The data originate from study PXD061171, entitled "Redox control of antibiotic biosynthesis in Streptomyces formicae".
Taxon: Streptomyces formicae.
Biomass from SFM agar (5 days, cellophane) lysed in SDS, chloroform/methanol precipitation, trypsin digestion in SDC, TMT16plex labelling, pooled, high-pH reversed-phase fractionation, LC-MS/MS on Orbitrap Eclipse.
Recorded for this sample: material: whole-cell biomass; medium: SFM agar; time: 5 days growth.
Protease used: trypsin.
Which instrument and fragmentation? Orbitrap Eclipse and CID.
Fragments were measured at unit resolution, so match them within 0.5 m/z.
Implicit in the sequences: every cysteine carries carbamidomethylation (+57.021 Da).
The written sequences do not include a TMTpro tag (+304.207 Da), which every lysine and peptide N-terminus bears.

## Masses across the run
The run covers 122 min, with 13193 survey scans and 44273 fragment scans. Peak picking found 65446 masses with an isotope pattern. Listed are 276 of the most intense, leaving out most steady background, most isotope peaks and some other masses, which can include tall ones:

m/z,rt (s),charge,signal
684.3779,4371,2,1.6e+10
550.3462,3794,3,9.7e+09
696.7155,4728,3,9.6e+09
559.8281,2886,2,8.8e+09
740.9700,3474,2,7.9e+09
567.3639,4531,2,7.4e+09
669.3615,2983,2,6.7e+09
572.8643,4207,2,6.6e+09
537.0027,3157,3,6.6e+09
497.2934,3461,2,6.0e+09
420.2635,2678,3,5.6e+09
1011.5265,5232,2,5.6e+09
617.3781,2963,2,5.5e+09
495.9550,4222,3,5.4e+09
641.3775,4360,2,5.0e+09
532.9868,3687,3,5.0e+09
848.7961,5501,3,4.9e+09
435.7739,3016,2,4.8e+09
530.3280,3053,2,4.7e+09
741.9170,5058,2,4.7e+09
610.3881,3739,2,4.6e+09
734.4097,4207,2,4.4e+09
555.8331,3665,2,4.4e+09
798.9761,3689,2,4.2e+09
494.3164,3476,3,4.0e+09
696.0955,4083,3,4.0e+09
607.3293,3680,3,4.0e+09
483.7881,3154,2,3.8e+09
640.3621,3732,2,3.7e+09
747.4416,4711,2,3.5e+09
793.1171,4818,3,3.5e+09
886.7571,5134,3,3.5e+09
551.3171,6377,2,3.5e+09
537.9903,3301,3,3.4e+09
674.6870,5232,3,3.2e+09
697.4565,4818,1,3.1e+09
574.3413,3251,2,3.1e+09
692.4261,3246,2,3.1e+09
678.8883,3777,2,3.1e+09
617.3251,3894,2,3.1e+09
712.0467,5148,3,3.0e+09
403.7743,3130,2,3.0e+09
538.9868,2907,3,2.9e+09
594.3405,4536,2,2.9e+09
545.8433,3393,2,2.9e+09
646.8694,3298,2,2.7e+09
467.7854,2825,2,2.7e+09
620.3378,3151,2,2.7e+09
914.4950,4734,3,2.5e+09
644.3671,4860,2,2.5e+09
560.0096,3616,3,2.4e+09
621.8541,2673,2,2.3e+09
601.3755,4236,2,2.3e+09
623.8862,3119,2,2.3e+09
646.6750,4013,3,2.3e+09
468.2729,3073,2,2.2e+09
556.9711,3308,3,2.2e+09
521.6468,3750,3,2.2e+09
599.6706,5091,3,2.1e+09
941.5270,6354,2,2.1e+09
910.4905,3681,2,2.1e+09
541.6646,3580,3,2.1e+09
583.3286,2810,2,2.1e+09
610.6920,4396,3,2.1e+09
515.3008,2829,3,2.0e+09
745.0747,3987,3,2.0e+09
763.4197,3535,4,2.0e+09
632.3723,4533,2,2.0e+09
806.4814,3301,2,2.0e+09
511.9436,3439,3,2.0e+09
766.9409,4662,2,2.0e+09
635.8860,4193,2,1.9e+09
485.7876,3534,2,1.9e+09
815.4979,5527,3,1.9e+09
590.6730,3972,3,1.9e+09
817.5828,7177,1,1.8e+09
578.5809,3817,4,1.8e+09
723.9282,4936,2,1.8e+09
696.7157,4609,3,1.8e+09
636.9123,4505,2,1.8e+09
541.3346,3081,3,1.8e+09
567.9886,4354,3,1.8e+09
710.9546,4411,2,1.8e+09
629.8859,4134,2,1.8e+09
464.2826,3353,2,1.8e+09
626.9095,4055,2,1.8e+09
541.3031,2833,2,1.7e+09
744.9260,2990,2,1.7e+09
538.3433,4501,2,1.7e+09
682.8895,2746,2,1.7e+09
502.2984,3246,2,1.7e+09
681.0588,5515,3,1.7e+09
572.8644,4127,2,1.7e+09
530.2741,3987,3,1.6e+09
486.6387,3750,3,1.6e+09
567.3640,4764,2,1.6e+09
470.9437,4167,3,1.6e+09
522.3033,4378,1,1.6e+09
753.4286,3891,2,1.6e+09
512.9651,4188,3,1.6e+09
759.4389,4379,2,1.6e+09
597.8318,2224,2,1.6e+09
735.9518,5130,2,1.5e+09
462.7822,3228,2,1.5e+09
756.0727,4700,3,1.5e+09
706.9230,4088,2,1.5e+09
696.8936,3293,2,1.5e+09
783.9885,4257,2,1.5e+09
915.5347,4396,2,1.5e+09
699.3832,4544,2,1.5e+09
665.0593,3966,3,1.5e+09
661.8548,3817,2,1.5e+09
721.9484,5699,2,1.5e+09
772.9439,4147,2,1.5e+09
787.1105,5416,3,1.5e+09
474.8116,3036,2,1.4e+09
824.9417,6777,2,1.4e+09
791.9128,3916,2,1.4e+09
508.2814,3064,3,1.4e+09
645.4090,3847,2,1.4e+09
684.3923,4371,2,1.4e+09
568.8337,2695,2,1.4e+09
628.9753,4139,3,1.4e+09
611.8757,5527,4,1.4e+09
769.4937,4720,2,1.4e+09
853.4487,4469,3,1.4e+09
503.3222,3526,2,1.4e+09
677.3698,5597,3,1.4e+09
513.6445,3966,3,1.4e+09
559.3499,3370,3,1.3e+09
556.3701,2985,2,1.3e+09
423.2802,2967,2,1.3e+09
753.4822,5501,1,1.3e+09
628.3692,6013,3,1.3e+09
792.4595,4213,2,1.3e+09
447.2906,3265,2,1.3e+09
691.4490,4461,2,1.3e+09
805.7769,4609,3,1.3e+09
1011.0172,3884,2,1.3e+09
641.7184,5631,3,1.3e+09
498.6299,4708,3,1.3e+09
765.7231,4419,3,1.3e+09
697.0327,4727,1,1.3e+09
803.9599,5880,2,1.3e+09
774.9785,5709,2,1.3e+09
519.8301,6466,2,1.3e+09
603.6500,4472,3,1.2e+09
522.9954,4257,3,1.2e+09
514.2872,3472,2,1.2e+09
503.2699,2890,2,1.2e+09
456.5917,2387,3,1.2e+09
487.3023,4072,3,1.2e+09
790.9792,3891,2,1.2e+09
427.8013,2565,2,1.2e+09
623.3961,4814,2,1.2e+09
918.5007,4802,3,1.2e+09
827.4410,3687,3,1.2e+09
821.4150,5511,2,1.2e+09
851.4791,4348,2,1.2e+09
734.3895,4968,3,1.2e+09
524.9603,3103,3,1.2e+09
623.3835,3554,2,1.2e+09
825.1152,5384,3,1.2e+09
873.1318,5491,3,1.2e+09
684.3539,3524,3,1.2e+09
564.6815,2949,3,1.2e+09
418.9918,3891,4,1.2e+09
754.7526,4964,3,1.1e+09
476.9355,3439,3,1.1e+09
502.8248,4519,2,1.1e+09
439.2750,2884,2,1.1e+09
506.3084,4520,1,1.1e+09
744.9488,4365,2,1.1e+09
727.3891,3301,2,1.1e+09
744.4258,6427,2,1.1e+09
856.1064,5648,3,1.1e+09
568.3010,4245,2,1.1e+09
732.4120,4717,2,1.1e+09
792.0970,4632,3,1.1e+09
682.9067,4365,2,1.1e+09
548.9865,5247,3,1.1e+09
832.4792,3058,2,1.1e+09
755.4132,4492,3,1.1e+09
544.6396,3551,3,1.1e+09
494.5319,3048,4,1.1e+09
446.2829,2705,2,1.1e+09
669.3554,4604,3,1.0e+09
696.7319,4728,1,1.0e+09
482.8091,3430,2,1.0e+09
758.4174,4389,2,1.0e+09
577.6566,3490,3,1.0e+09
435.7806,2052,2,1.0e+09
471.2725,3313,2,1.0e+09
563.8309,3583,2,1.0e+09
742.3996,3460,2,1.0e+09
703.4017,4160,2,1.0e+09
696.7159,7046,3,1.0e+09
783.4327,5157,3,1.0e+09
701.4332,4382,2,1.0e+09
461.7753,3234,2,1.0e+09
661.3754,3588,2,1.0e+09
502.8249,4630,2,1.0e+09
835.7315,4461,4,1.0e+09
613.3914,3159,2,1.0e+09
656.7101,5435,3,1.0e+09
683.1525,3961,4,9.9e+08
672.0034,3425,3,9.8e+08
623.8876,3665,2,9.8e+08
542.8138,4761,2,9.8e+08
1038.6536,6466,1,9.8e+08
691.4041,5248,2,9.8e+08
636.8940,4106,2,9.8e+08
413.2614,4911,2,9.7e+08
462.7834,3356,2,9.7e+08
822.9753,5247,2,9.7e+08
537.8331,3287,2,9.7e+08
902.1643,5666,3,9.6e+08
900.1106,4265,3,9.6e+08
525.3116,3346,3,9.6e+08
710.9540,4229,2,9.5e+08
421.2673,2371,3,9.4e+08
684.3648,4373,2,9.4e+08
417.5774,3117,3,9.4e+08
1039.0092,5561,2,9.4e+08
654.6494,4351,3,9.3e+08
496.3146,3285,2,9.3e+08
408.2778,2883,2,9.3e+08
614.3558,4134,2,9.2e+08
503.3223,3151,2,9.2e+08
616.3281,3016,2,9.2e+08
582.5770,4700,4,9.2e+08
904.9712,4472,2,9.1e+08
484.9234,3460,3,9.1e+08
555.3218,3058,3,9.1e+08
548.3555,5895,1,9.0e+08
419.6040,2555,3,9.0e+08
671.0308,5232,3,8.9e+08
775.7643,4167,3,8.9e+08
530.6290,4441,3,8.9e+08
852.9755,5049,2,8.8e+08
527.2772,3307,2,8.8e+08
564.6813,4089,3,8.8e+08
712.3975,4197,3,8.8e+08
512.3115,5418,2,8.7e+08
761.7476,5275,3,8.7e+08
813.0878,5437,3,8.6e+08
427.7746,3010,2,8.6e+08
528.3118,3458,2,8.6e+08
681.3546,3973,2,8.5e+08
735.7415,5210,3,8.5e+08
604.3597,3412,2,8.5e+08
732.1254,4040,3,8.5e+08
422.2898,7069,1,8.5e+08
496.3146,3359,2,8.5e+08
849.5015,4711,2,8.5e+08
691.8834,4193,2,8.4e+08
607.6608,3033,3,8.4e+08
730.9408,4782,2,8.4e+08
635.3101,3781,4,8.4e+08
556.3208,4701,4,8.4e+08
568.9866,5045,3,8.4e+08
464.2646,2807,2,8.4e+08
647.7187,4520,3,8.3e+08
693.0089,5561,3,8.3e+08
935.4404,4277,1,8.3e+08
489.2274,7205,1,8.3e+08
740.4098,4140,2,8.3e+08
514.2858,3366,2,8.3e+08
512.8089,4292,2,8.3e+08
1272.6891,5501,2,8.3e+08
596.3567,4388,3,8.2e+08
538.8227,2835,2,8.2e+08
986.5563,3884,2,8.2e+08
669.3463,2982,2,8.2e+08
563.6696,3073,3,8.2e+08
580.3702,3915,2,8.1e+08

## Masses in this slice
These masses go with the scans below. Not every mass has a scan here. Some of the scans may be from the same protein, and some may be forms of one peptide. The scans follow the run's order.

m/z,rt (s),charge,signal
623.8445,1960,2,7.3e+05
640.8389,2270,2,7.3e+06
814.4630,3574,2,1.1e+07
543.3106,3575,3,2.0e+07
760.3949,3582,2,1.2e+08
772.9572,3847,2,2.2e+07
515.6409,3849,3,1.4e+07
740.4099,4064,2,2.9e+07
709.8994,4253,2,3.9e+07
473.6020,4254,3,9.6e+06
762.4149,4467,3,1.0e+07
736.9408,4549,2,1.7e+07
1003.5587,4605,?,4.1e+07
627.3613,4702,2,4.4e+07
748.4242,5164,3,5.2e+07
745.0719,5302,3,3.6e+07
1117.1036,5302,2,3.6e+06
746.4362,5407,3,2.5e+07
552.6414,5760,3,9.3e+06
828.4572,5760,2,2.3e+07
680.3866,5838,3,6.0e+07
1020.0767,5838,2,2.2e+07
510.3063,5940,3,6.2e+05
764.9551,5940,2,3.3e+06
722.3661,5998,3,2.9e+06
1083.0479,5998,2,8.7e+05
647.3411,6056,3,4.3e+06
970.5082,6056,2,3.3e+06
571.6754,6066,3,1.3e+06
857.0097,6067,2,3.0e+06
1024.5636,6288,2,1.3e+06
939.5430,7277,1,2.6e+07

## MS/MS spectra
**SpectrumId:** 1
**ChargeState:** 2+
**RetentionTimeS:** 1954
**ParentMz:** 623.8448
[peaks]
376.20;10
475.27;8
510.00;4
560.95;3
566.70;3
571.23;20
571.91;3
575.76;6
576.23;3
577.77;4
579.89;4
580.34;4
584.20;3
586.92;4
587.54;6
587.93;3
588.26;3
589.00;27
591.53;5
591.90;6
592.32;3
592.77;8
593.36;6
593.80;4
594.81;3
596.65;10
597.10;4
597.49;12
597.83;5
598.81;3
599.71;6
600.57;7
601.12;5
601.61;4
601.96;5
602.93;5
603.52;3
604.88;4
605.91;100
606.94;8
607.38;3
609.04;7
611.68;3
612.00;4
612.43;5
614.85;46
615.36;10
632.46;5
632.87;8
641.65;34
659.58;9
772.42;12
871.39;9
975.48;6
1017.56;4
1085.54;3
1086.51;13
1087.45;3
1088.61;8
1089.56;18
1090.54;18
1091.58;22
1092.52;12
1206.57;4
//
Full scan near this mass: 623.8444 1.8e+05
First choice: AVGGGANGSPR (0.99)
Labelled peaks:
mz,ion
376.20,b(1)
475.27,b(2)
571.23,b(4)-H2O
584.20,y(6)-NH3
614.85,prec-H2O++
772.42,y(9)
871.39,y(10)
975.48,b(9)

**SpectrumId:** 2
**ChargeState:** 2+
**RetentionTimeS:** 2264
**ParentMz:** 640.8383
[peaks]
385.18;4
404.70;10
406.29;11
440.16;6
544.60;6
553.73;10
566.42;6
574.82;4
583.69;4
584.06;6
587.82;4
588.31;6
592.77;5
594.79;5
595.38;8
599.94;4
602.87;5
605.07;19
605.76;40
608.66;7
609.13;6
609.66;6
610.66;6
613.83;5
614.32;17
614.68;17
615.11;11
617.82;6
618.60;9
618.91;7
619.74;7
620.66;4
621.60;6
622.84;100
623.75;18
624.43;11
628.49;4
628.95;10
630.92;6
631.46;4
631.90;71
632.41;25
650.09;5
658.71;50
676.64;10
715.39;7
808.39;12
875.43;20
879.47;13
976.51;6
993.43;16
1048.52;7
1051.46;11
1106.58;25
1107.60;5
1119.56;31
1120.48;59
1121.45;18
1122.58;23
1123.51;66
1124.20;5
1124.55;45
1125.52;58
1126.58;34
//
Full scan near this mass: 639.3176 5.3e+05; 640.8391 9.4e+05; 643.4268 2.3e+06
First choice: TCGNAANLR (0.99)
Labelled peaks:
mz,ion
385.18,y(3)-NH3
406.29,b(1)
566.42,b(2)
595.38,a(3)
631.90,prec-H2O++
715.39,y(7)
808.39,b(5)
875.43,y(8)
879.47,b(6)
976.51,b(7)-NH3
993.43,b(7)
1106.58,b(8)
1107.60,b(8) iso1

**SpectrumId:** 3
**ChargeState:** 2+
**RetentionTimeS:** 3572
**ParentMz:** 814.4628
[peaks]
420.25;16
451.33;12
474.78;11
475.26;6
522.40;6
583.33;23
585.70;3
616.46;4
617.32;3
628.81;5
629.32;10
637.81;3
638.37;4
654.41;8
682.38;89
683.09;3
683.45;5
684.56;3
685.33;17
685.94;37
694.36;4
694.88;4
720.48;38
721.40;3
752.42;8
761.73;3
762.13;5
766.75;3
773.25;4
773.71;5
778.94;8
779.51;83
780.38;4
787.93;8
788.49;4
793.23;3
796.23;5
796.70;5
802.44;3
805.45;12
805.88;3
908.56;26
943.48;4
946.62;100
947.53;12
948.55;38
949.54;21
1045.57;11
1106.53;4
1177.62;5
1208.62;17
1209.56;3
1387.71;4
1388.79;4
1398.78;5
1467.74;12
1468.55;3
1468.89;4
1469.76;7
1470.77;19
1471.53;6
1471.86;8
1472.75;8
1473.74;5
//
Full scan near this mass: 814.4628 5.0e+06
First choice: DYVPEPTAK (0.99)
Labelled peaks:
mz,ion
420.25,b(1)
451.33,y(1)
522.40,y(2)
583.33,b(2)
654.41,a(3)
682.38,b(3)
720.48,y(4)
721.40,y(4) iso1
779.51,b(4)
780.38,b(4) iso1
805.45,prec-H2O++
908.56,b(5)
946.62,y(6)
947.53,y(6) iso1
1045.57,y(7)
1106.53,b(7)
1177.62,b(8)
1208.62,y(8)
1209.56,y(8) iso1

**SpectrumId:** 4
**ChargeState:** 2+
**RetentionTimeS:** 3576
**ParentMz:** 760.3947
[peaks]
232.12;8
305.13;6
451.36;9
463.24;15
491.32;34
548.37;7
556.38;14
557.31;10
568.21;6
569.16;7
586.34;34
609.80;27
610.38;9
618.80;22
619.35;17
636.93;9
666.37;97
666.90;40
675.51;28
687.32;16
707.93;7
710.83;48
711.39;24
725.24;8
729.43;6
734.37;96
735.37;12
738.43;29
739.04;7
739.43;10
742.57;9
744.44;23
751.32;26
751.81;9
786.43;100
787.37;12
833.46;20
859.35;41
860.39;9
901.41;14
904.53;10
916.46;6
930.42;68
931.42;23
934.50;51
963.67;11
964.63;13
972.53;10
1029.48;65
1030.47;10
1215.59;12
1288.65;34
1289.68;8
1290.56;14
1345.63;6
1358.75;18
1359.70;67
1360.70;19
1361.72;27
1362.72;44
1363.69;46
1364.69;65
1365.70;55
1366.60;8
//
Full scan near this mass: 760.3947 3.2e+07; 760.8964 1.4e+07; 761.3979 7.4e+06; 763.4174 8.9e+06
First choice: WGADVTPGAEGR (0.99)
Labelled peaks:
mz,ion
232.12,y(2)
451.36,y(9)++
463.24,a(1)
491.32,b(1)
548.37,b(2)
568.21,y(6)-H2O
569.16,y(6)-NH3
586.34,y(6)
619.35,b(3)
687.32,y(7)
734.37,b(4)
735.37,b(4) iso1
751.32,prec-H2O++
786.43,y(8)
787.37,y(8) iso1
833.46,b(5)
901.41,y(9)
916.46,b(6)-H2O
934.50,b(6)
972.53,y(10)
1029.48,y(11)
1030.47,y(11) iso1
1288.65,b(10)
1289.68,b(10) iso1
1345.63,b(11)

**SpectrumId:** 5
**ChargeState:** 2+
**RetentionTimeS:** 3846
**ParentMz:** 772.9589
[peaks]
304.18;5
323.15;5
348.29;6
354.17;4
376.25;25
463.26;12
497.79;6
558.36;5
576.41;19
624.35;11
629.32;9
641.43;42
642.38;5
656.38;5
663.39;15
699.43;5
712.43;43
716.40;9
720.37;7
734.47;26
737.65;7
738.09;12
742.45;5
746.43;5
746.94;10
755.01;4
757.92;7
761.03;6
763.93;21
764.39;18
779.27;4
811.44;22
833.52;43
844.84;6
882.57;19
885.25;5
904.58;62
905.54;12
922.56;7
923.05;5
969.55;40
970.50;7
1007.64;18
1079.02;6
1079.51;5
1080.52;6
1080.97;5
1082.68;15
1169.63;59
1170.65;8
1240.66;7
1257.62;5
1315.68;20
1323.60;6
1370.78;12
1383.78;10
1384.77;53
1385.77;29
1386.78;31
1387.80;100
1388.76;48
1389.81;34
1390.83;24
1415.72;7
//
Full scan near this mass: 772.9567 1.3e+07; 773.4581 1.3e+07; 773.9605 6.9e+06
First choice: ASLSAVAPGQALR (0.99)
Labelled peaks:
mz,ion
348.29,a(1)
376.25,b(1)
463.26,b(2)
558.36,b(3)-H2O
576.41,b(3)
624.35,y(6)-NH3
641.43,y(6)
642.38,y(6) iso1
663.39,b(4)
712.43,y(7)
716.40,b(5)-H2O
734.47,b(5)
763.93,prec-H2O++
811.44,y(8)
833.52,b(6)
882.57,y(9)
904.58,b(7)
905.54,b(7) iso1
969.55,y(10)
970.50,y(10) iso1
1082.68,y(11)
1169.63,y(12)
1170.65,y(12) iso1
1240.66,b(11)-NH3
1257.62,b(11)
1370.78,b(12)

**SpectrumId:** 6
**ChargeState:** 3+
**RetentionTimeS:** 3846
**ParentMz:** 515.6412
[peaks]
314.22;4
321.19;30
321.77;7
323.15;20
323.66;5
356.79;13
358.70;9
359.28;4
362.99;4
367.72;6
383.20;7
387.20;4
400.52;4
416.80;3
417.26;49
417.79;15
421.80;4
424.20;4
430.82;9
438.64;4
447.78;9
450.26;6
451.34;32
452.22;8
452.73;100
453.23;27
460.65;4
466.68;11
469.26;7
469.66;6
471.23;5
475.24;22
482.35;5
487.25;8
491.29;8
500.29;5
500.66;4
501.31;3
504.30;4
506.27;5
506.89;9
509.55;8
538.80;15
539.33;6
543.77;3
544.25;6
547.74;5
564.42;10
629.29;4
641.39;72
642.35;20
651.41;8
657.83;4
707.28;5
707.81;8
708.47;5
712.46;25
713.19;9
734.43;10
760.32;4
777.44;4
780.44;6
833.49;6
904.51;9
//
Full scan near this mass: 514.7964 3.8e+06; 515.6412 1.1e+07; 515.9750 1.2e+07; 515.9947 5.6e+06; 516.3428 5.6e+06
The same neutral mass as scan 5, at another charge and at about the same time. Recurring here: scan 5's b(5), b(6), b(7), y(6) and y(7).
First choice: ASLSAVAPGQALR (0.99)
Labelled peaks:
mz,ion
321.19,y(6)++
356.79,y(7)++
359.28,y(3)
417.26,b(6)++
452.73,b(7)++
469.26,y(4)-H2O
487.25,y(4)
544.25,y(5)
641.39,y(6)
642.35,y(6) iso1
712.46,y(7)
734.43,b(5)
833.49,b(6)
904.51,b(7)

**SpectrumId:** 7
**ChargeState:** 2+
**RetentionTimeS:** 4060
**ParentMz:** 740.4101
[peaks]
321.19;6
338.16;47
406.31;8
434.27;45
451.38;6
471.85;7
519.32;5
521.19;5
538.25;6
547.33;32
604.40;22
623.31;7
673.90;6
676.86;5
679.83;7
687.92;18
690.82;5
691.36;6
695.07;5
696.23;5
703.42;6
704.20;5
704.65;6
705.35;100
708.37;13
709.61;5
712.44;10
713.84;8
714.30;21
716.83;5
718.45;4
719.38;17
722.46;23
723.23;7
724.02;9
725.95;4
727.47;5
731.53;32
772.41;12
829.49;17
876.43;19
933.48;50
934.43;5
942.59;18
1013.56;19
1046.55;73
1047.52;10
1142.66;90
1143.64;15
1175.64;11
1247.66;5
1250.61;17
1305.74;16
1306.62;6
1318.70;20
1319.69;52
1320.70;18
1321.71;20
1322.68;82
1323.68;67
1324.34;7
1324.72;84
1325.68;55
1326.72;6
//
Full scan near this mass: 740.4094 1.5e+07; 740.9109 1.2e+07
First choice: ELGPAGLAEYR (0.99)
Labelled peaks:
mz,ion
321.19,y(2)-NH3
338.16,y(2)
406.31,a(1)
434.27,b(1)
519.32,a(2)
521.19,y(4)-NH3
538.25,y(4)
547.33,b(2)
604.40,b(3)
691.36,y(6)-NH3
708.37,y(6)
731.53,prec-H2O++
772.41,b(5)
829.49,b(6)
876.43,y(8)
933.48,y(9)
934.43,y(9) iso1
942.59,b(7)
1013.56,b(8)
1046.55,y(10)
1047.52,y(10) iso1
1142.66,b(9)
1143.64,b(9) iso1
1305.74,b(10)
1306.62,b(10) iso1

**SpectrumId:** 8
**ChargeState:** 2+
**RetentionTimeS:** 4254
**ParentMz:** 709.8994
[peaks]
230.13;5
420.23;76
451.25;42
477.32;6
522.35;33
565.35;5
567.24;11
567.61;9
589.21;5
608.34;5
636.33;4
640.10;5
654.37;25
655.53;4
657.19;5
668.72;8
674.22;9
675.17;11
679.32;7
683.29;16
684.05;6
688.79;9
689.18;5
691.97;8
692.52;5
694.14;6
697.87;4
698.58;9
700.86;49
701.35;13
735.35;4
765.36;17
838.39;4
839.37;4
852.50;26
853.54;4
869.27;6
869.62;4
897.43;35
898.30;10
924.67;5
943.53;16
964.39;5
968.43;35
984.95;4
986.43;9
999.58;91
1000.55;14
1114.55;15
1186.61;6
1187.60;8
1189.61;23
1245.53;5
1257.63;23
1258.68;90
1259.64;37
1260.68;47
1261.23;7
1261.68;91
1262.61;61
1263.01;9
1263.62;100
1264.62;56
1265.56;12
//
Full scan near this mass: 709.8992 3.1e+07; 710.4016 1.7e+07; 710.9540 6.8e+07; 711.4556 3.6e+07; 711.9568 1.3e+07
First choice: DFSGWAK (0.98)
Labelled peaks:
mz,ion
420.23,b(1)
451.25,y(1)
522.35,y(2)
567.24,b(2)
636.33,b(3)-H2O
654.37,b(3)
655.53,b(3) iso1
700.86,prec-H2O++
765.36,y(4)
852.50,y(5)
853.54,y(5) iso1
897.43,b(5)
898.30,b(5) iso1
968.43,b(6)
999.58,y(6)
1000.55,y(6) iso1

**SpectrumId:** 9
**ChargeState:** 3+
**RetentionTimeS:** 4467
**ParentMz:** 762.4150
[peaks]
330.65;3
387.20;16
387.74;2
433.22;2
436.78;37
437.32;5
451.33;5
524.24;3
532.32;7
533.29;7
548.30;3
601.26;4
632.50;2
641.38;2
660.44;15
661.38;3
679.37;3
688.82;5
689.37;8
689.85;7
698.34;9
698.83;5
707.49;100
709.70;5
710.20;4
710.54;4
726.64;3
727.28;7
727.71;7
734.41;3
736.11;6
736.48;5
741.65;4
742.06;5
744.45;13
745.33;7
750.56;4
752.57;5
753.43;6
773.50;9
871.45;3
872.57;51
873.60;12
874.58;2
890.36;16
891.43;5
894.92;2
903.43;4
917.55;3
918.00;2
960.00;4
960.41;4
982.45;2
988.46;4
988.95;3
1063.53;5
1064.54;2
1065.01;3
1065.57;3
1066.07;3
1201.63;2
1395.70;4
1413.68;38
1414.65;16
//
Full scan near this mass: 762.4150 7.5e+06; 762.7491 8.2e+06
First choice: AGVQLVPDPTIPTEETGTR (0.90)
Labelled peaks:
mz,ion
387.20,b(5)++
433.22,b(2)
436.78,b(6)++
532.32,b(3)
601.26,y(11)++
660.44,b(4)
661.38,b(4) iso1
698.34,b(11)++ or y(13)-H2O++
707.49,y(13)++
773.50,b(5)
872.57,b(6)
873.60,b(6) iso1
890.36,y(8)
891.43,y(8) iso1
1201.63,y(11)
1413.68,y(13)
1414.65,y(13) iso1

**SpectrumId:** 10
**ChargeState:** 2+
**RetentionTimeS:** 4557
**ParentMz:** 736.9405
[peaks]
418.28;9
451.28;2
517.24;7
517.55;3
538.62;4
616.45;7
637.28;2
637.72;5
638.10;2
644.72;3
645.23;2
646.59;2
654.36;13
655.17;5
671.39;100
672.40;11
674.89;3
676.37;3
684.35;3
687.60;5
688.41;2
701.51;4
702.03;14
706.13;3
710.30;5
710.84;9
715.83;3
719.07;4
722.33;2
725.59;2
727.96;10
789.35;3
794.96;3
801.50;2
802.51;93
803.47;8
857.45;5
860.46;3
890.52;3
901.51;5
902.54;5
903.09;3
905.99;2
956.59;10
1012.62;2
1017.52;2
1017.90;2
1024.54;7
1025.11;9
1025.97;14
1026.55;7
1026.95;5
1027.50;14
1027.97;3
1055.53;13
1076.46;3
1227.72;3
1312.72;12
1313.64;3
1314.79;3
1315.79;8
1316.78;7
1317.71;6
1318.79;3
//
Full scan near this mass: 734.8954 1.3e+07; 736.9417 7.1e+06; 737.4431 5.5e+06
First choice: LVVADPLGAGTR (0.99)
Labelled peaks:
mz,ion
418.28,b(1)
616.45,b(3)
654.36,y(7)-NH3
655.17,y(7)-NH3 iso1
671.39,y(7)
672.40,y(7) iso1
687.60,b(4)
688.41,b(4) iso1
727.96,prec-H2O++
802.51,b(5)
803.47,b(5) iso1
857.45,y(9)
956.59,y(10)
1012.62,b(7)
1055.53,y(11)

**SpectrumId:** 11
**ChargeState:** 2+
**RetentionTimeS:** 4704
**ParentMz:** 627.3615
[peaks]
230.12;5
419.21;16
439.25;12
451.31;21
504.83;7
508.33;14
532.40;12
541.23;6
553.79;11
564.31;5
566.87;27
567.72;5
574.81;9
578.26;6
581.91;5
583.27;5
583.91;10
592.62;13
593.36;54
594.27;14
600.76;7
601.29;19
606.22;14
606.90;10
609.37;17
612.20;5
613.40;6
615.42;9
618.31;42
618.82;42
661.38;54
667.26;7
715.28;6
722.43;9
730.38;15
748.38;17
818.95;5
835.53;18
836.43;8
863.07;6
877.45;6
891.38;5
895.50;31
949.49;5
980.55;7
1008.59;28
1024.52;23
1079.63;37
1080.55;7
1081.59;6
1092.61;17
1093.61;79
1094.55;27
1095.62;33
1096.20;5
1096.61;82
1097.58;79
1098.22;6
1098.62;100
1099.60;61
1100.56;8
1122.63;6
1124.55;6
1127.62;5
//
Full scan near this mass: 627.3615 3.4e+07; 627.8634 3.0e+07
First choice: NLESFLAR (0.99)
Labelled peaks:
mz,ion
419.21,b(1)
532.40,b(2)
593.36,y(5)
594.27,y(5) iso1
618.82,prec-H2O++
661.38,b(3)
722.43,y(6)
730.38,b(4)-H2O
748.38,b(4)
835.53,y(7)
836.43,y(7) iso1
877.45,b(5)-H2O
895.50,b(5)
980.55,a(6)
1008.59,b(6)
1079.63,b(7)
1080.55,b(7) iso1

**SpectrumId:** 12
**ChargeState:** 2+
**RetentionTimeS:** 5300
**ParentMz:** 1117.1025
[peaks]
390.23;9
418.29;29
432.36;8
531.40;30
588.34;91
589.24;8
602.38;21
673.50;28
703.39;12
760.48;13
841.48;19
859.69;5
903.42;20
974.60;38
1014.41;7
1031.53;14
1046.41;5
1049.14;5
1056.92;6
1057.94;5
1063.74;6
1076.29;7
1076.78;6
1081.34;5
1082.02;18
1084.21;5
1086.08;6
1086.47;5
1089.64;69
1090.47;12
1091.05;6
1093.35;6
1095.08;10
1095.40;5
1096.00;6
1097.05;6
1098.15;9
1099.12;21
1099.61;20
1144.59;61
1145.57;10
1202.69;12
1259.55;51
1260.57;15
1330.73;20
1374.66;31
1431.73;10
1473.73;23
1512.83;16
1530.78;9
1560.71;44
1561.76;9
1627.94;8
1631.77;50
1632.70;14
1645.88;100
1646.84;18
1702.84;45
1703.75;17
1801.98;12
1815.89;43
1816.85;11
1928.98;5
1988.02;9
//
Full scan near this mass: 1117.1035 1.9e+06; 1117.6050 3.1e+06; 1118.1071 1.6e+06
First choice: LLAASVDDLQTVDGVGEAR (0.99)
Labelled peaks:
mz,ion
390.23,a(1)
418.29,b(1)
432.36,y(4)
531.40,b(2)
588.34,y(6)
589.24,y(6) iso1
602.38,b(3)
673.50,b(4)
703.39,y(7)
760.48,b(5)
841.48,b(6)-H2O
859.69,b(6)
903.42,y(9)
974.60,b(7)
1014.41,y(10)-NH3
1031.53,y(10)
1089.64,b(8)
1090.47,b(8) iso1
1144.59,y(11)
1145.57,y(11) iso1
1202.69,b(9)
1259.55,y(12)
1260.57,y(12) iso1
1330.73,b(10)
1374.66,y(13)
1431.73,b(11)
1473.73,y(14)
1512.83,b(12)-H2O
1530.78,b(12)
1560.71,y(15)
1561.76,y(15) iso1
1627.94,b(13)-H2O
1631.77,y(16)
1632.70,y(16) iso1
1645.88,b(13)
1646.84,b(13) iso1
1702.84,y(17)
1703.75,y(17) iso1
1801.98,b(15)
1815.89,y(18)
1816.85,y(18) iso1
1988.02,b(17)

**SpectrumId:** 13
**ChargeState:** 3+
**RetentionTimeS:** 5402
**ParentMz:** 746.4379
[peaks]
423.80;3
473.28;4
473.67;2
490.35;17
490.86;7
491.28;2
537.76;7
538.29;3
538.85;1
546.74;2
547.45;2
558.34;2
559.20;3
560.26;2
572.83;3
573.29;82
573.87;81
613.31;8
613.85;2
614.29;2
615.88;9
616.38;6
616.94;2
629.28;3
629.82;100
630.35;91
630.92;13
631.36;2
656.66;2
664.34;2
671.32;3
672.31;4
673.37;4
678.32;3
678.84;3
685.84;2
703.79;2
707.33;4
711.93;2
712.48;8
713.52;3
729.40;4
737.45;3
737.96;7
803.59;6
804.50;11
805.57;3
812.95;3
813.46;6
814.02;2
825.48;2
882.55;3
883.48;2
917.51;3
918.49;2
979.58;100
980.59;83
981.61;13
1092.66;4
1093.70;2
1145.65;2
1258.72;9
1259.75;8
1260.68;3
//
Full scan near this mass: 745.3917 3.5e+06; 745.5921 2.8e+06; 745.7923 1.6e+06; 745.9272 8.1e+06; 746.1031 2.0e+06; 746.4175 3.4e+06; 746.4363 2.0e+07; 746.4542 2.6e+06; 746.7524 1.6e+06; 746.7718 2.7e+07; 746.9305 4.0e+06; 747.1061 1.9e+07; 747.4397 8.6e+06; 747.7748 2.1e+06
First choice: HYIGAVEAIPGIVPLVER (0.99)
Labelled peaks:
mz,ion
423.80,b(5)++
473.28,b(6)++
490.35,y(9)++
546.74,y(10)++
573.29,b(8)++
613.31,y(5)
629.82,b(9)++
712.48,y(6)
713.52,y(6) iso1
812.95,b(13)++
882.55,y(8)
883.48,y(8) iso1
979.58,y(9)
1092.66,y(10)
1093.70,y(10) iso1
1258.72,b(9)
1259.75,b(9) iso1

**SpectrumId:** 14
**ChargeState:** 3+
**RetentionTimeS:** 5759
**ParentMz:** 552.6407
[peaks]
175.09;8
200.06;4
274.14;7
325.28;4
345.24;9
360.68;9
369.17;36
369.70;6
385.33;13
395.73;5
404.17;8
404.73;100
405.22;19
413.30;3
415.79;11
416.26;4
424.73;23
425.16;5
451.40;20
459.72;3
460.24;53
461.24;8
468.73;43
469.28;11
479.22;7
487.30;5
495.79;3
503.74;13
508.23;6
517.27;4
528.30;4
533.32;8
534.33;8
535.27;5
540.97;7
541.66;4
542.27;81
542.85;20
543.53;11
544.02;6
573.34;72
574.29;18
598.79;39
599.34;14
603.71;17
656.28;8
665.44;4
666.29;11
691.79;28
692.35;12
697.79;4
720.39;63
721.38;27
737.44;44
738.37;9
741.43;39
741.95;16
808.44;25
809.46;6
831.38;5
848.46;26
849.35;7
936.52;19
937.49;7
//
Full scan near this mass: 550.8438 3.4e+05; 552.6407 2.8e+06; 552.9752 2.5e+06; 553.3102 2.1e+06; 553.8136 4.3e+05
First choice: VFDAAQFIDAVR (0.99)
Labelled peaks:
mz,ion
175.09,y(1)
274.14,y(2)
345.24,y(3)
360.68,y(6)++
369.17,b(4)++
404.17,b(1)
404.73,b(5)++
415.79,y(7)-H2O++
424.73,y(7)++
451.40,y(8)-H2O++
460.24,y(4)
461.24,y(4) iso1
468.73,b(6)++
495.79,y(9)++
542.27,b(7)++
573.34,y(5)
574.29,y(5) iso1
598.79,b(8)++
656.28,b(9)++
666.29,b(3)
691.79,b(10)++
720.39,y(6)
721.38,y(6) iso1
737.44,b(4)
738.37,b(4) iso1
741.43,b(11)++
808.44,b(5)
809.46,b(5) iso1
848.46,y(7)
849.35,y(7) iso1
936.52,b(6)
937.49,b(6) iso1

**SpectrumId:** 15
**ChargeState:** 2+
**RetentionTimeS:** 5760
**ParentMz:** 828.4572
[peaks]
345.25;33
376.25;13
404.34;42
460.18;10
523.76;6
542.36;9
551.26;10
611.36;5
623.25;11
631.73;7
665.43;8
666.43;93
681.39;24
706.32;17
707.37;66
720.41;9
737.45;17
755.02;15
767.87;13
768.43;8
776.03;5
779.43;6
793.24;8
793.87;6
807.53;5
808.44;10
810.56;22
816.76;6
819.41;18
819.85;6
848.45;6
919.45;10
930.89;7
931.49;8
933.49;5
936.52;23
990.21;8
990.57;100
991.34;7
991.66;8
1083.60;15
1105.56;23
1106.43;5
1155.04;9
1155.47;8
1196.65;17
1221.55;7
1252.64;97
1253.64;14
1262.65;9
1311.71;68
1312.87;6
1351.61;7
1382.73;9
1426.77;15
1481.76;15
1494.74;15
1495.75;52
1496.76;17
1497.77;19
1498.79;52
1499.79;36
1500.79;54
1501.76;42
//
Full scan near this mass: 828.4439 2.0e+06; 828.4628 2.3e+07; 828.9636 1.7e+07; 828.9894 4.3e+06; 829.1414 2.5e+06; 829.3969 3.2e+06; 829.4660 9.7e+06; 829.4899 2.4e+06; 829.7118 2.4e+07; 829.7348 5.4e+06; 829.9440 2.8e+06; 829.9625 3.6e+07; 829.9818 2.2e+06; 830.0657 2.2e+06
The same neutral mass as scan 14, at another charge and at about the same time. The peaks in common include scan 14's b(3), b(4), b(5), b(6), y(3), y(4), y(6) and y(7).
First choice: VFDAAQFIDAVR (0.99)
Labelled peaks:
mz,ion
345.25,y(3)
376.25,a(1)
404.34,b(1)
460.18,y(4)
551.26,b(2)
666.43,b(3)
720.41,y(6)
737.45,b(4)
808.44,b(5)
819.41,prec-H2O++
848.45,y(7)
919.45,y(8)
936.52,b(6)
990.57,y(9)
1083.60,b(7)
1105.56,y(10)
1106.43,y(10) iso1
1196.65,b(8)
1252.64,y(11)
1253.64,y(11) iso1
1311.71,b(9)
1312.87,b(9) iso1
1382.73,b(10)
1481.76,b(11)

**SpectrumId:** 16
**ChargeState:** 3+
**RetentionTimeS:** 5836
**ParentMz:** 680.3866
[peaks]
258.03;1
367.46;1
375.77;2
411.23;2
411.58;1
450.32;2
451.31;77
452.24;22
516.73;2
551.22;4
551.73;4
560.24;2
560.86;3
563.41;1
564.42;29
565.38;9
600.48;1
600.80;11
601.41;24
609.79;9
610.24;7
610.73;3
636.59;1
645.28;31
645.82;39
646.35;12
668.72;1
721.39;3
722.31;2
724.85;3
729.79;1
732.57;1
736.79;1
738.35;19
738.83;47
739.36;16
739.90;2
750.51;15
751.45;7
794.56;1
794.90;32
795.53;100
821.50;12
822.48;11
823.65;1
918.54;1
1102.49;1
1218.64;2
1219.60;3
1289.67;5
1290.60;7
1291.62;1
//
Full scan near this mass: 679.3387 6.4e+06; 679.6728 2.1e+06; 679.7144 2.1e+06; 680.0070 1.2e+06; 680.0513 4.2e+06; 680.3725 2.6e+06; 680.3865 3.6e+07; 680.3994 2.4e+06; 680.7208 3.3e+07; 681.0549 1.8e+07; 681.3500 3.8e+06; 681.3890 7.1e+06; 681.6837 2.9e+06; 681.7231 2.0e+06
First choice: EWTPVDSVAWLK (0.90)
Labelled peaks:
mz,ion
375.77,y(3)++
451.31,y(1)
452.24,y(1) iso1
551.22,b(7)-H2O++
560.24,b(7)++
564.42,y(2)
565.38,y(2) iso1
600.80,b(8)-H2O++
609.79,b(8)++
645.82,b(9)++
721.39,b(3)
738.83,b(10)++
750.51,y(3)
751.45,y(3) iso1
794.90,b(11)++
821.50,y(4)
1218.64,b(8)
1289.67,b(9)

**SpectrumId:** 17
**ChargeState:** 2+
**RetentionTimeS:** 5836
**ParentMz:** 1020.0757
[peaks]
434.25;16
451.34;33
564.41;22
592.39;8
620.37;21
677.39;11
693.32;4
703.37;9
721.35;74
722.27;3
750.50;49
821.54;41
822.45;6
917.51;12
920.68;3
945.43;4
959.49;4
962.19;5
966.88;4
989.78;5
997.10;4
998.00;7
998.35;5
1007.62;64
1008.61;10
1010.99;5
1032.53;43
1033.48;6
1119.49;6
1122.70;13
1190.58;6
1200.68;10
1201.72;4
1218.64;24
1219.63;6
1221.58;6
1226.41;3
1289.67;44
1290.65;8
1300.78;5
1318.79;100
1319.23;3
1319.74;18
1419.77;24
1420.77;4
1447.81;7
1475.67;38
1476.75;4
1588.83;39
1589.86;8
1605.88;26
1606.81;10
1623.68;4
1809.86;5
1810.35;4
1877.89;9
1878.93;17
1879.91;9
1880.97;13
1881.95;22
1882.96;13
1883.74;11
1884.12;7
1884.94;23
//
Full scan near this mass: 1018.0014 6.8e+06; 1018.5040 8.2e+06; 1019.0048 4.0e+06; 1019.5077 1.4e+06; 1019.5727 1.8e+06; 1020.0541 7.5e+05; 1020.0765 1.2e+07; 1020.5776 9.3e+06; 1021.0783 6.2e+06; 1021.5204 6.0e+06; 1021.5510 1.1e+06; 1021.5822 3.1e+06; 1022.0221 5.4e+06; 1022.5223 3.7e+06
Same neutral mass as scan 16, in a different charge state and at about the same time. Shared peaks include that scan's b(3), b(8), b(9), y(1), y(2), y(3) and y(4).
First choice: EWTPVDSVAWLK (0.99)
Labelled peaks:
mz,ion
434.25,b(1)
451.34,y(1)
564.41,y(2)
592.39,a(2)
620.37,b(2)
693.32,a(3)
703.37,b(3)-H2O
721.35,b(3)
722.27,b(3) iso1
750.50,y(3)
821.54,y(4)
822.45,y(4) iso1
917.51,b(5)
920.68,y(5)
1007.62,y(6)
1008.61,y(6) iso1
1010.99,prec-H2O++
1032.53,b(6)
1033.48,b(6) iso1
1119.49,b(7)
1122.70,y(7)
1190.58,a(8)
1200.68,b(8)-H2O
1201.72,b(8)-H2O iso1
1218.64,b(8)
1219.63,b(8) iso1
1221.58,y(8)
1289.67,b(9)
1290.65,b(9) iso1
1300.78,y(9)-H2O
1318.79,y(9)
1419.77,y(10)
1420.77,y(10) iso1
1447.81,a(10)
1475.67,b(10)
1476.75,b(10) iso1
1588.83,b(11)
1589.86,b(11) iso1
1605.88,y(11)
1606.81,y(11) iso1

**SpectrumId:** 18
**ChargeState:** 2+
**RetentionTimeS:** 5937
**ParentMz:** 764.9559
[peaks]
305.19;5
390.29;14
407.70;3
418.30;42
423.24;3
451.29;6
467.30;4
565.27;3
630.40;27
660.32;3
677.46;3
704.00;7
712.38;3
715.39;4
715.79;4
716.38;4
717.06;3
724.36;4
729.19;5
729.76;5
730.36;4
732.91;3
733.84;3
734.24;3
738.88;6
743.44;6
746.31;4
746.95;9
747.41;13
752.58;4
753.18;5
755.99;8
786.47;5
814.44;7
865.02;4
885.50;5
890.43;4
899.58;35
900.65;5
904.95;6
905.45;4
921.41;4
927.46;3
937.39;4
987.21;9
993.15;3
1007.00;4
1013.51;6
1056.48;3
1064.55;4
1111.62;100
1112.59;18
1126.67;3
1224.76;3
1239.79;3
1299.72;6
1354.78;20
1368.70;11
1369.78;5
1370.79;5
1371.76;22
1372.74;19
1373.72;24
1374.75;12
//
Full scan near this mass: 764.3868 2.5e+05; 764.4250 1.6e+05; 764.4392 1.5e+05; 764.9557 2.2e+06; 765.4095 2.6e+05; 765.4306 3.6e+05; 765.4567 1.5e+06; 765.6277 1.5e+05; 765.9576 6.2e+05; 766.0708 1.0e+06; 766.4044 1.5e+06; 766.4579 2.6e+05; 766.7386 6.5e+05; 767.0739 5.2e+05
First choice: LPDLAAQLLDR (0.99)
Labelled peaks:
mz,ion
390.29,a(1)
418.30,b(1)
630.40,b(3)
743.44,b(4)
755.99,prec-H2O++
814.44,b(5)
885.50,b(6)
899.58,y(8)
900.65,y(8) iso1
1013.51,b(7)
1111.62,y(10)
1112.59,y(10) iso1
1126.67,b(8)
1239.79,b(9)
1354.78,b(10)

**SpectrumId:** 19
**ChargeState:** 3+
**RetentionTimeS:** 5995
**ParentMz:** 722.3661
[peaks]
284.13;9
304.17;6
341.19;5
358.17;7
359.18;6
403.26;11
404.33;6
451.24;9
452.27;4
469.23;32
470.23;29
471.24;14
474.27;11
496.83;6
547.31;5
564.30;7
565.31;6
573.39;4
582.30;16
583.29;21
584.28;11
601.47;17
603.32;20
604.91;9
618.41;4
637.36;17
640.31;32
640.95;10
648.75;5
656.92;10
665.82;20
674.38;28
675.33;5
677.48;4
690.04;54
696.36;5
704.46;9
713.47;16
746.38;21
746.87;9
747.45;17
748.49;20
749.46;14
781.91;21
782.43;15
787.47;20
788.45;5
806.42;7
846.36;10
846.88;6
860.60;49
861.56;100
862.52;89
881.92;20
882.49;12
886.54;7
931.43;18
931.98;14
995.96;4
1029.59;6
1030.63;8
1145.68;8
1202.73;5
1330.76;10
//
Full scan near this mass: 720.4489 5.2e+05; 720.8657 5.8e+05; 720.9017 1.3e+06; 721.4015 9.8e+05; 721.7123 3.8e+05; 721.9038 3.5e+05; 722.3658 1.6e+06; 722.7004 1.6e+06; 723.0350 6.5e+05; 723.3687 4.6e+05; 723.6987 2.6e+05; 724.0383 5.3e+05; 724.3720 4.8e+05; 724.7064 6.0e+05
First choice: ADWEWTDAVLAEAVER (0.90)
Labelled peaks:
mz,ion
304.17,y(2)
403.26,y(3)
474.27,y(4)
603.32,y(5)
604.91,b(7)++
640.31,b(8)++
674.38,y(6)
675.33,y(6) iso1
677.48,b(3)
690.04,b(9)++
746.38,b(10)++
781.91,b(11)++
787.47,y(7)
806.42,b(4)
846.36,b(12)++
881.92,b(13)++
886.54,y(8)
931.43,b(14)++
995.96,b(15)++

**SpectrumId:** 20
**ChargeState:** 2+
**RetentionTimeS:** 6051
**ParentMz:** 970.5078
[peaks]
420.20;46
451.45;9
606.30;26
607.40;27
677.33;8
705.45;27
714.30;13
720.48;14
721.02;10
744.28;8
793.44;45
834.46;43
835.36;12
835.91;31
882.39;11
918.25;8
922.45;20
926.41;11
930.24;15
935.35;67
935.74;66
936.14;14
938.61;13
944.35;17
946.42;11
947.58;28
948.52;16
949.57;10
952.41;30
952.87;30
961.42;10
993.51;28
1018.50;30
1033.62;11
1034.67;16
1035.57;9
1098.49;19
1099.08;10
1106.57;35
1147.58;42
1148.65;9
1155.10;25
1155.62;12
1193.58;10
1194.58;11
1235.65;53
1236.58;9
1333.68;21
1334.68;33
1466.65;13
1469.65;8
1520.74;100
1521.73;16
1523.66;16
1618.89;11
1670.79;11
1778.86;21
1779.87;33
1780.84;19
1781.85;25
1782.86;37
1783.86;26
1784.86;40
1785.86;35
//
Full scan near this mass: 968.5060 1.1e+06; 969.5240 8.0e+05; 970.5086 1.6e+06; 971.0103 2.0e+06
First choice: DWVELAEGETALFR (0.99)
Labelled peaks:
mz,ion
420.20,b(1)
606.30,b(2)
607.40,y(5)
677.33,a(3)
705.45,b(3)
793.44,y(7)
834.46,b(4)
835.36,b(4) iso1
922.45,y(8)
947.58,b(5)
948.52,b(5) iso1
961.42,prec-H2O++
993.51,y(9)
1018.50,b(6)
1106.57,y(10)
1147.58,b(7)
1148.65,b(7) iso1
1235.65,y(11)
1236.58,y(11) iso1
1333.68,b(9)
1334.68,y(12)
1520.74,y(13)
1521.73,y(13) iso1
1618.89,b(12)

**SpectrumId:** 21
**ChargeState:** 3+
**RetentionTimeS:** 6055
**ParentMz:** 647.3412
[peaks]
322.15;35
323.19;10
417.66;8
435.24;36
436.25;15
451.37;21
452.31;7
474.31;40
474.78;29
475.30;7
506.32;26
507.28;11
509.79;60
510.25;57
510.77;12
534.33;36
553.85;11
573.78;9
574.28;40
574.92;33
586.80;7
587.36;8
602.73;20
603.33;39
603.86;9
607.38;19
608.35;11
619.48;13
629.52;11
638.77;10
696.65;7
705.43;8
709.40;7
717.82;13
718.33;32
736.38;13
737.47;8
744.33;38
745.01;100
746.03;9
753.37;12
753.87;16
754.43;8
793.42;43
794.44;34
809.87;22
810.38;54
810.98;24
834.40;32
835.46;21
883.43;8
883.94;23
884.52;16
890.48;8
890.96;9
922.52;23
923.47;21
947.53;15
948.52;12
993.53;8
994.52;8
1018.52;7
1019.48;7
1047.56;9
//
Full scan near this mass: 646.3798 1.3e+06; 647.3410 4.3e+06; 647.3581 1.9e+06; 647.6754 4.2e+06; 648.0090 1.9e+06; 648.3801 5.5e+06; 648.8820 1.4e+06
The same neutral mass as scan 20, in a different charge state and at about the same time. Recurring here: scan 20's b(3), b(4), b(5), b(6), y(5), y(7), y(8) and y(9).
First choice: DWVELAEGETALFR (0.99)
Labelled peaks:
mz,ion
322.15,y(2)
417.66,b(4)++
435.24,y(3)
506.32,y(4)
507.28,y(4) iso1
553.85,y(10)++
574.28,b(7)++
602.73,b(8)++
607.38,y(5)
705.43,b(3)
717.82,b(10)++
736.38,y(6)
737.47,y(6) iso1
744.33,b(11)-H2O++
753.87,b(11)++
793.42,y(7)
810.38,b(12)++
834.40,b(4)
835.46,b(4) iso1
883.94,b(13)++
922.52,y(8)
947.53,b(5)
993.53,y(9)
1018.52,b(6)

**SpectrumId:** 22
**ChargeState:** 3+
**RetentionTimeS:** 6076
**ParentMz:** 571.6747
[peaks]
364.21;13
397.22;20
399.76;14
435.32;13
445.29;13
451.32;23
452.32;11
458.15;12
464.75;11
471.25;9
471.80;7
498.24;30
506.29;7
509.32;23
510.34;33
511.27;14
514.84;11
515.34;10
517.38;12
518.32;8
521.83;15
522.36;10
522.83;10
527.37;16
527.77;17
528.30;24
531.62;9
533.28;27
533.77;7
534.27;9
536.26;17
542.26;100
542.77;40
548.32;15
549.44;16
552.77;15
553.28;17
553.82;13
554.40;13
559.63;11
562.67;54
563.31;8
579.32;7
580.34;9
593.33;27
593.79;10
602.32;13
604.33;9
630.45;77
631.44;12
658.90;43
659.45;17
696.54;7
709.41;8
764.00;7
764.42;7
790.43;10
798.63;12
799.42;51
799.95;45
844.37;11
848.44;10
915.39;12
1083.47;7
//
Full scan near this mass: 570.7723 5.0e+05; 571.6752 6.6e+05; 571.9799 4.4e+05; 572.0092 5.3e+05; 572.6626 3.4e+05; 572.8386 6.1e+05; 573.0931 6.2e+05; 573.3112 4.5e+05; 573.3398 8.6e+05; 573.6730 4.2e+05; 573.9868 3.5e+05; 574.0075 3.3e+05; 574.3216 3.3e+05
First choice: LALDATGASVLPLAP (0.90)
Labelled peaks:
mz,ion
397.22,y(4)
471.25,b(2)-H2O
509.32,b(8)++
510.34,y(5)
511.27,y(5) iso1
552.77,b(9)++
602.32,b(3) or b(10)++
658.90,b(11)++
696.54,y(7)
764.00,b(13)++
799.42,b(14)++

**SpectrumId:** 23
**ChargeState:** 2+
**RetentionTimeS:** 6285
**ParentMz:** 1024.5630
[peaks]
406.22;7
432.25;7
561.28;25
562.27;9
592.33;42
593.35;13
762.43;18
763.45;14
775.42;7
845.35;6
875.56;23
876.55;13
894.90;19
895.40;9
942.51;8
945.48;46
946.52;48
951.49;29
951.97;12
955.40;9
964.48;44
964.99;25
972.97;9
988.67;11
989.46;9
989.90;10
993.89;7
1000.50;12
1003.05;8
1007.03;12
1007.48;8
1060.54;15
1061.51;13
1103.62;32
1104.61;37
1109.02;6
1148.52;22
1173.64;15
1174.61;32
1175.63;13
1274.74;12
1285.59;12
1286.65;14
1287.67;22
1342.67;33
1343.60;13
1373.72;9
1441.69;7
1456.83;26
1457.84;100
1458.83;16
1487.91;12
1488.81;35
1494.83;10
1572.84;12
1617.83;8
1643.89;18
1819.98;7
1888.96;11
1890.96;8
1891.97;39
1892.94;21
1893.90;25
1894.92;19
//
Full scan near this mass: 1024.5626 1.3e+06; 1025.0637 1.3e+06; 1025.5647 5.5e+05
First choice: TADGLIIDAVVDELGSR (0.99)
Labelled peaks:
mz,ion
406.22,b(1)
432.25,y(4)
561.28,y(5)
562.27,y(5) iso1
592.33,b(3)
593.35,b(3) iso1
762.43,b(5)
775.42,y(7)
875.56,b(6)
876.55,b(6) iso1
945.48,y(9)
988.67,b(7)
1060.54,y(10)
1103.62,b(8)
1173.64,y(11)
1174.61,b(9)
1175.63,b(9) iso1
1286.65,y(12)
1456.83,y(14)
1487.91,b(12)

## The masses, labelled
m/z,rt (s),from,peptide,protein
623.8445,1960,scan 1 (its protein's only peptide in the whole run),AVGGGANGSPR,Amidohydrolase 3 domain-containing protein (A0A291QM86) (rests on one peptide)
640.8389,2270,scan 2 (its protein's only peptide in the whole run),TCGNAANLR,Zinc finger CGNR domain-containing protein (A0A291Q166) (rests on one peptide)
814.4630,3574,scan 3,DYVPEPTAK,disA
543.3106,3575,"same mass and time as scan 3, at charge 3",DYVPEPTAK,disA
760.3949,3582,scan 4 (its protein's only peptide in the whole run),WGADVTPGAEGR,glgE (rests on one peptide)
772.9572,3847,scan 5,ASLSAVAPGQALR,disA
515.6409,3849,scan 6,ASLSAVAPGQALR,disA
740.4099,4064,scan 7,ELGPAGLAEYR,Betaine aldehyde dehydrogenase (A0A291QEF3)
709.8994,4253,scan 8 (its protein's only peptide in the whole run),DFSGWAK,truA (rests on one peptide)
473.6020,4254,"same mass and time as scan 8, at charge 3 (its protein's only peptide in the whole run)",DFSGWAK,truA (rests on one peptide)
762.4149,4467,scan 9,AGVQLVPDPTIPTEETGTR,disA
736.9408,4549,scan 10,LVVADPLGAGTR,Molybdenum transport system permease protein ModB (A0A291Q744)
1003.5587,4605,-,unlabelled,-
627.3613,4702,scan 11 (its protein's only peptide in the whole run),NLESFLAR,"Transcriptional regulator, TetR family (A0A291QGY1) (rests on one peptide)"
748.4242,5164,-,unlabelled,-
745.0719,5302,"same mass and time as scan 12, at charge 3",LLAASVDDLQTVDGVGEAR,disA
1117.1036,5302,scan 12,LLAASVDDLQTVDGVGEAR,disA
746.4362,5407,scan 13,HYIGAVEAIPGIVPLVER,mshC
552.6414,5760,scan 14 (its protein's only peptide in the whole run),VFDAAQFIDAVR,Putative two-component system response regulator (A0A291Q682) (rests on one peptide)
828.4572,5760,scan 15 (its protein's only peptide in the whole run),VFDAAQFIDAVR,Putative two-component system response regulator (A0A291Q682) (rests on one peptide)
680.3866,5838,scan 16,EWTPVDSVAWLK,Penicillin amidase (A0A291QA90)
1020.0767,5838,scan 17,EWTPVDSVAWLK,Penicillin amidase (A0A291QA90)
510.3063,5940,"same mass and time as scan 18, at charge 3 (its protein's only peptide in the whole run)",LPDLAAQLLDR,"Glucosamine-6-phosphate deaminase [isomerizing], alternative (A0A291QFK2) (rests on one peptide)"
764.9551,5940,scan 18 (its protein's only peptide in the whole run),LPDLAAQLLDR,"Glucosamine-6-phosphate deaminase [isomerizing], alternative (A0A291QFK2) (rests on one peptide)"
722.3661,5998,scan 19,ADWEWTDAVLAEAVER,mshC
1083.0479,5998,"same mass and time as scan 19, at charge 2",ADWEWTDAVLAEAVER,mshC
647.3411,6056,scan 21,DWVELAEGETALFR,mshC
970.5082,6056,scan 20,DWVELAEGETALFR,mshC
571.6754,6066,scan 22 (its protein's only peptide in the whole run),LALDATGASVLPLAP,thrB (rests on one peptide)
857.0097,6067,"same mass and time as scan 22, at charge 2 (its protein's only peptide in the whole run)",LALDATGASVLPLAP,thrB (rests on one peptide)
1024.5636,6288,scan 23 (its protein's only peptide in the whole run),TADGLIIDAVVDELGSR,"Transcriptional regulator, TetR family (A0A291QMR9) (rests on one peptide)"
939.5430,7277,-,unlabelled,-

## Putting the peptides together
- Scans 3, 5, 6, 9 and 12: 4 peptides of DNA integrity scanning protein DisA (disA, A0A291QDF0). These scans cover residues 25-37, 101-119, 252-260 and 335-353 of its 374 residues.
- Scans 13, 19, 20 and 21: 3 peptides of L-cysteine:1D-myo-inositol 2-amino-2-deoxy-alpha-D-glucopyranoside ligase (mshC, A0A291Q4Y0). These scans cover residues 99-112, 125-142 and 321-336 of its 409 residues.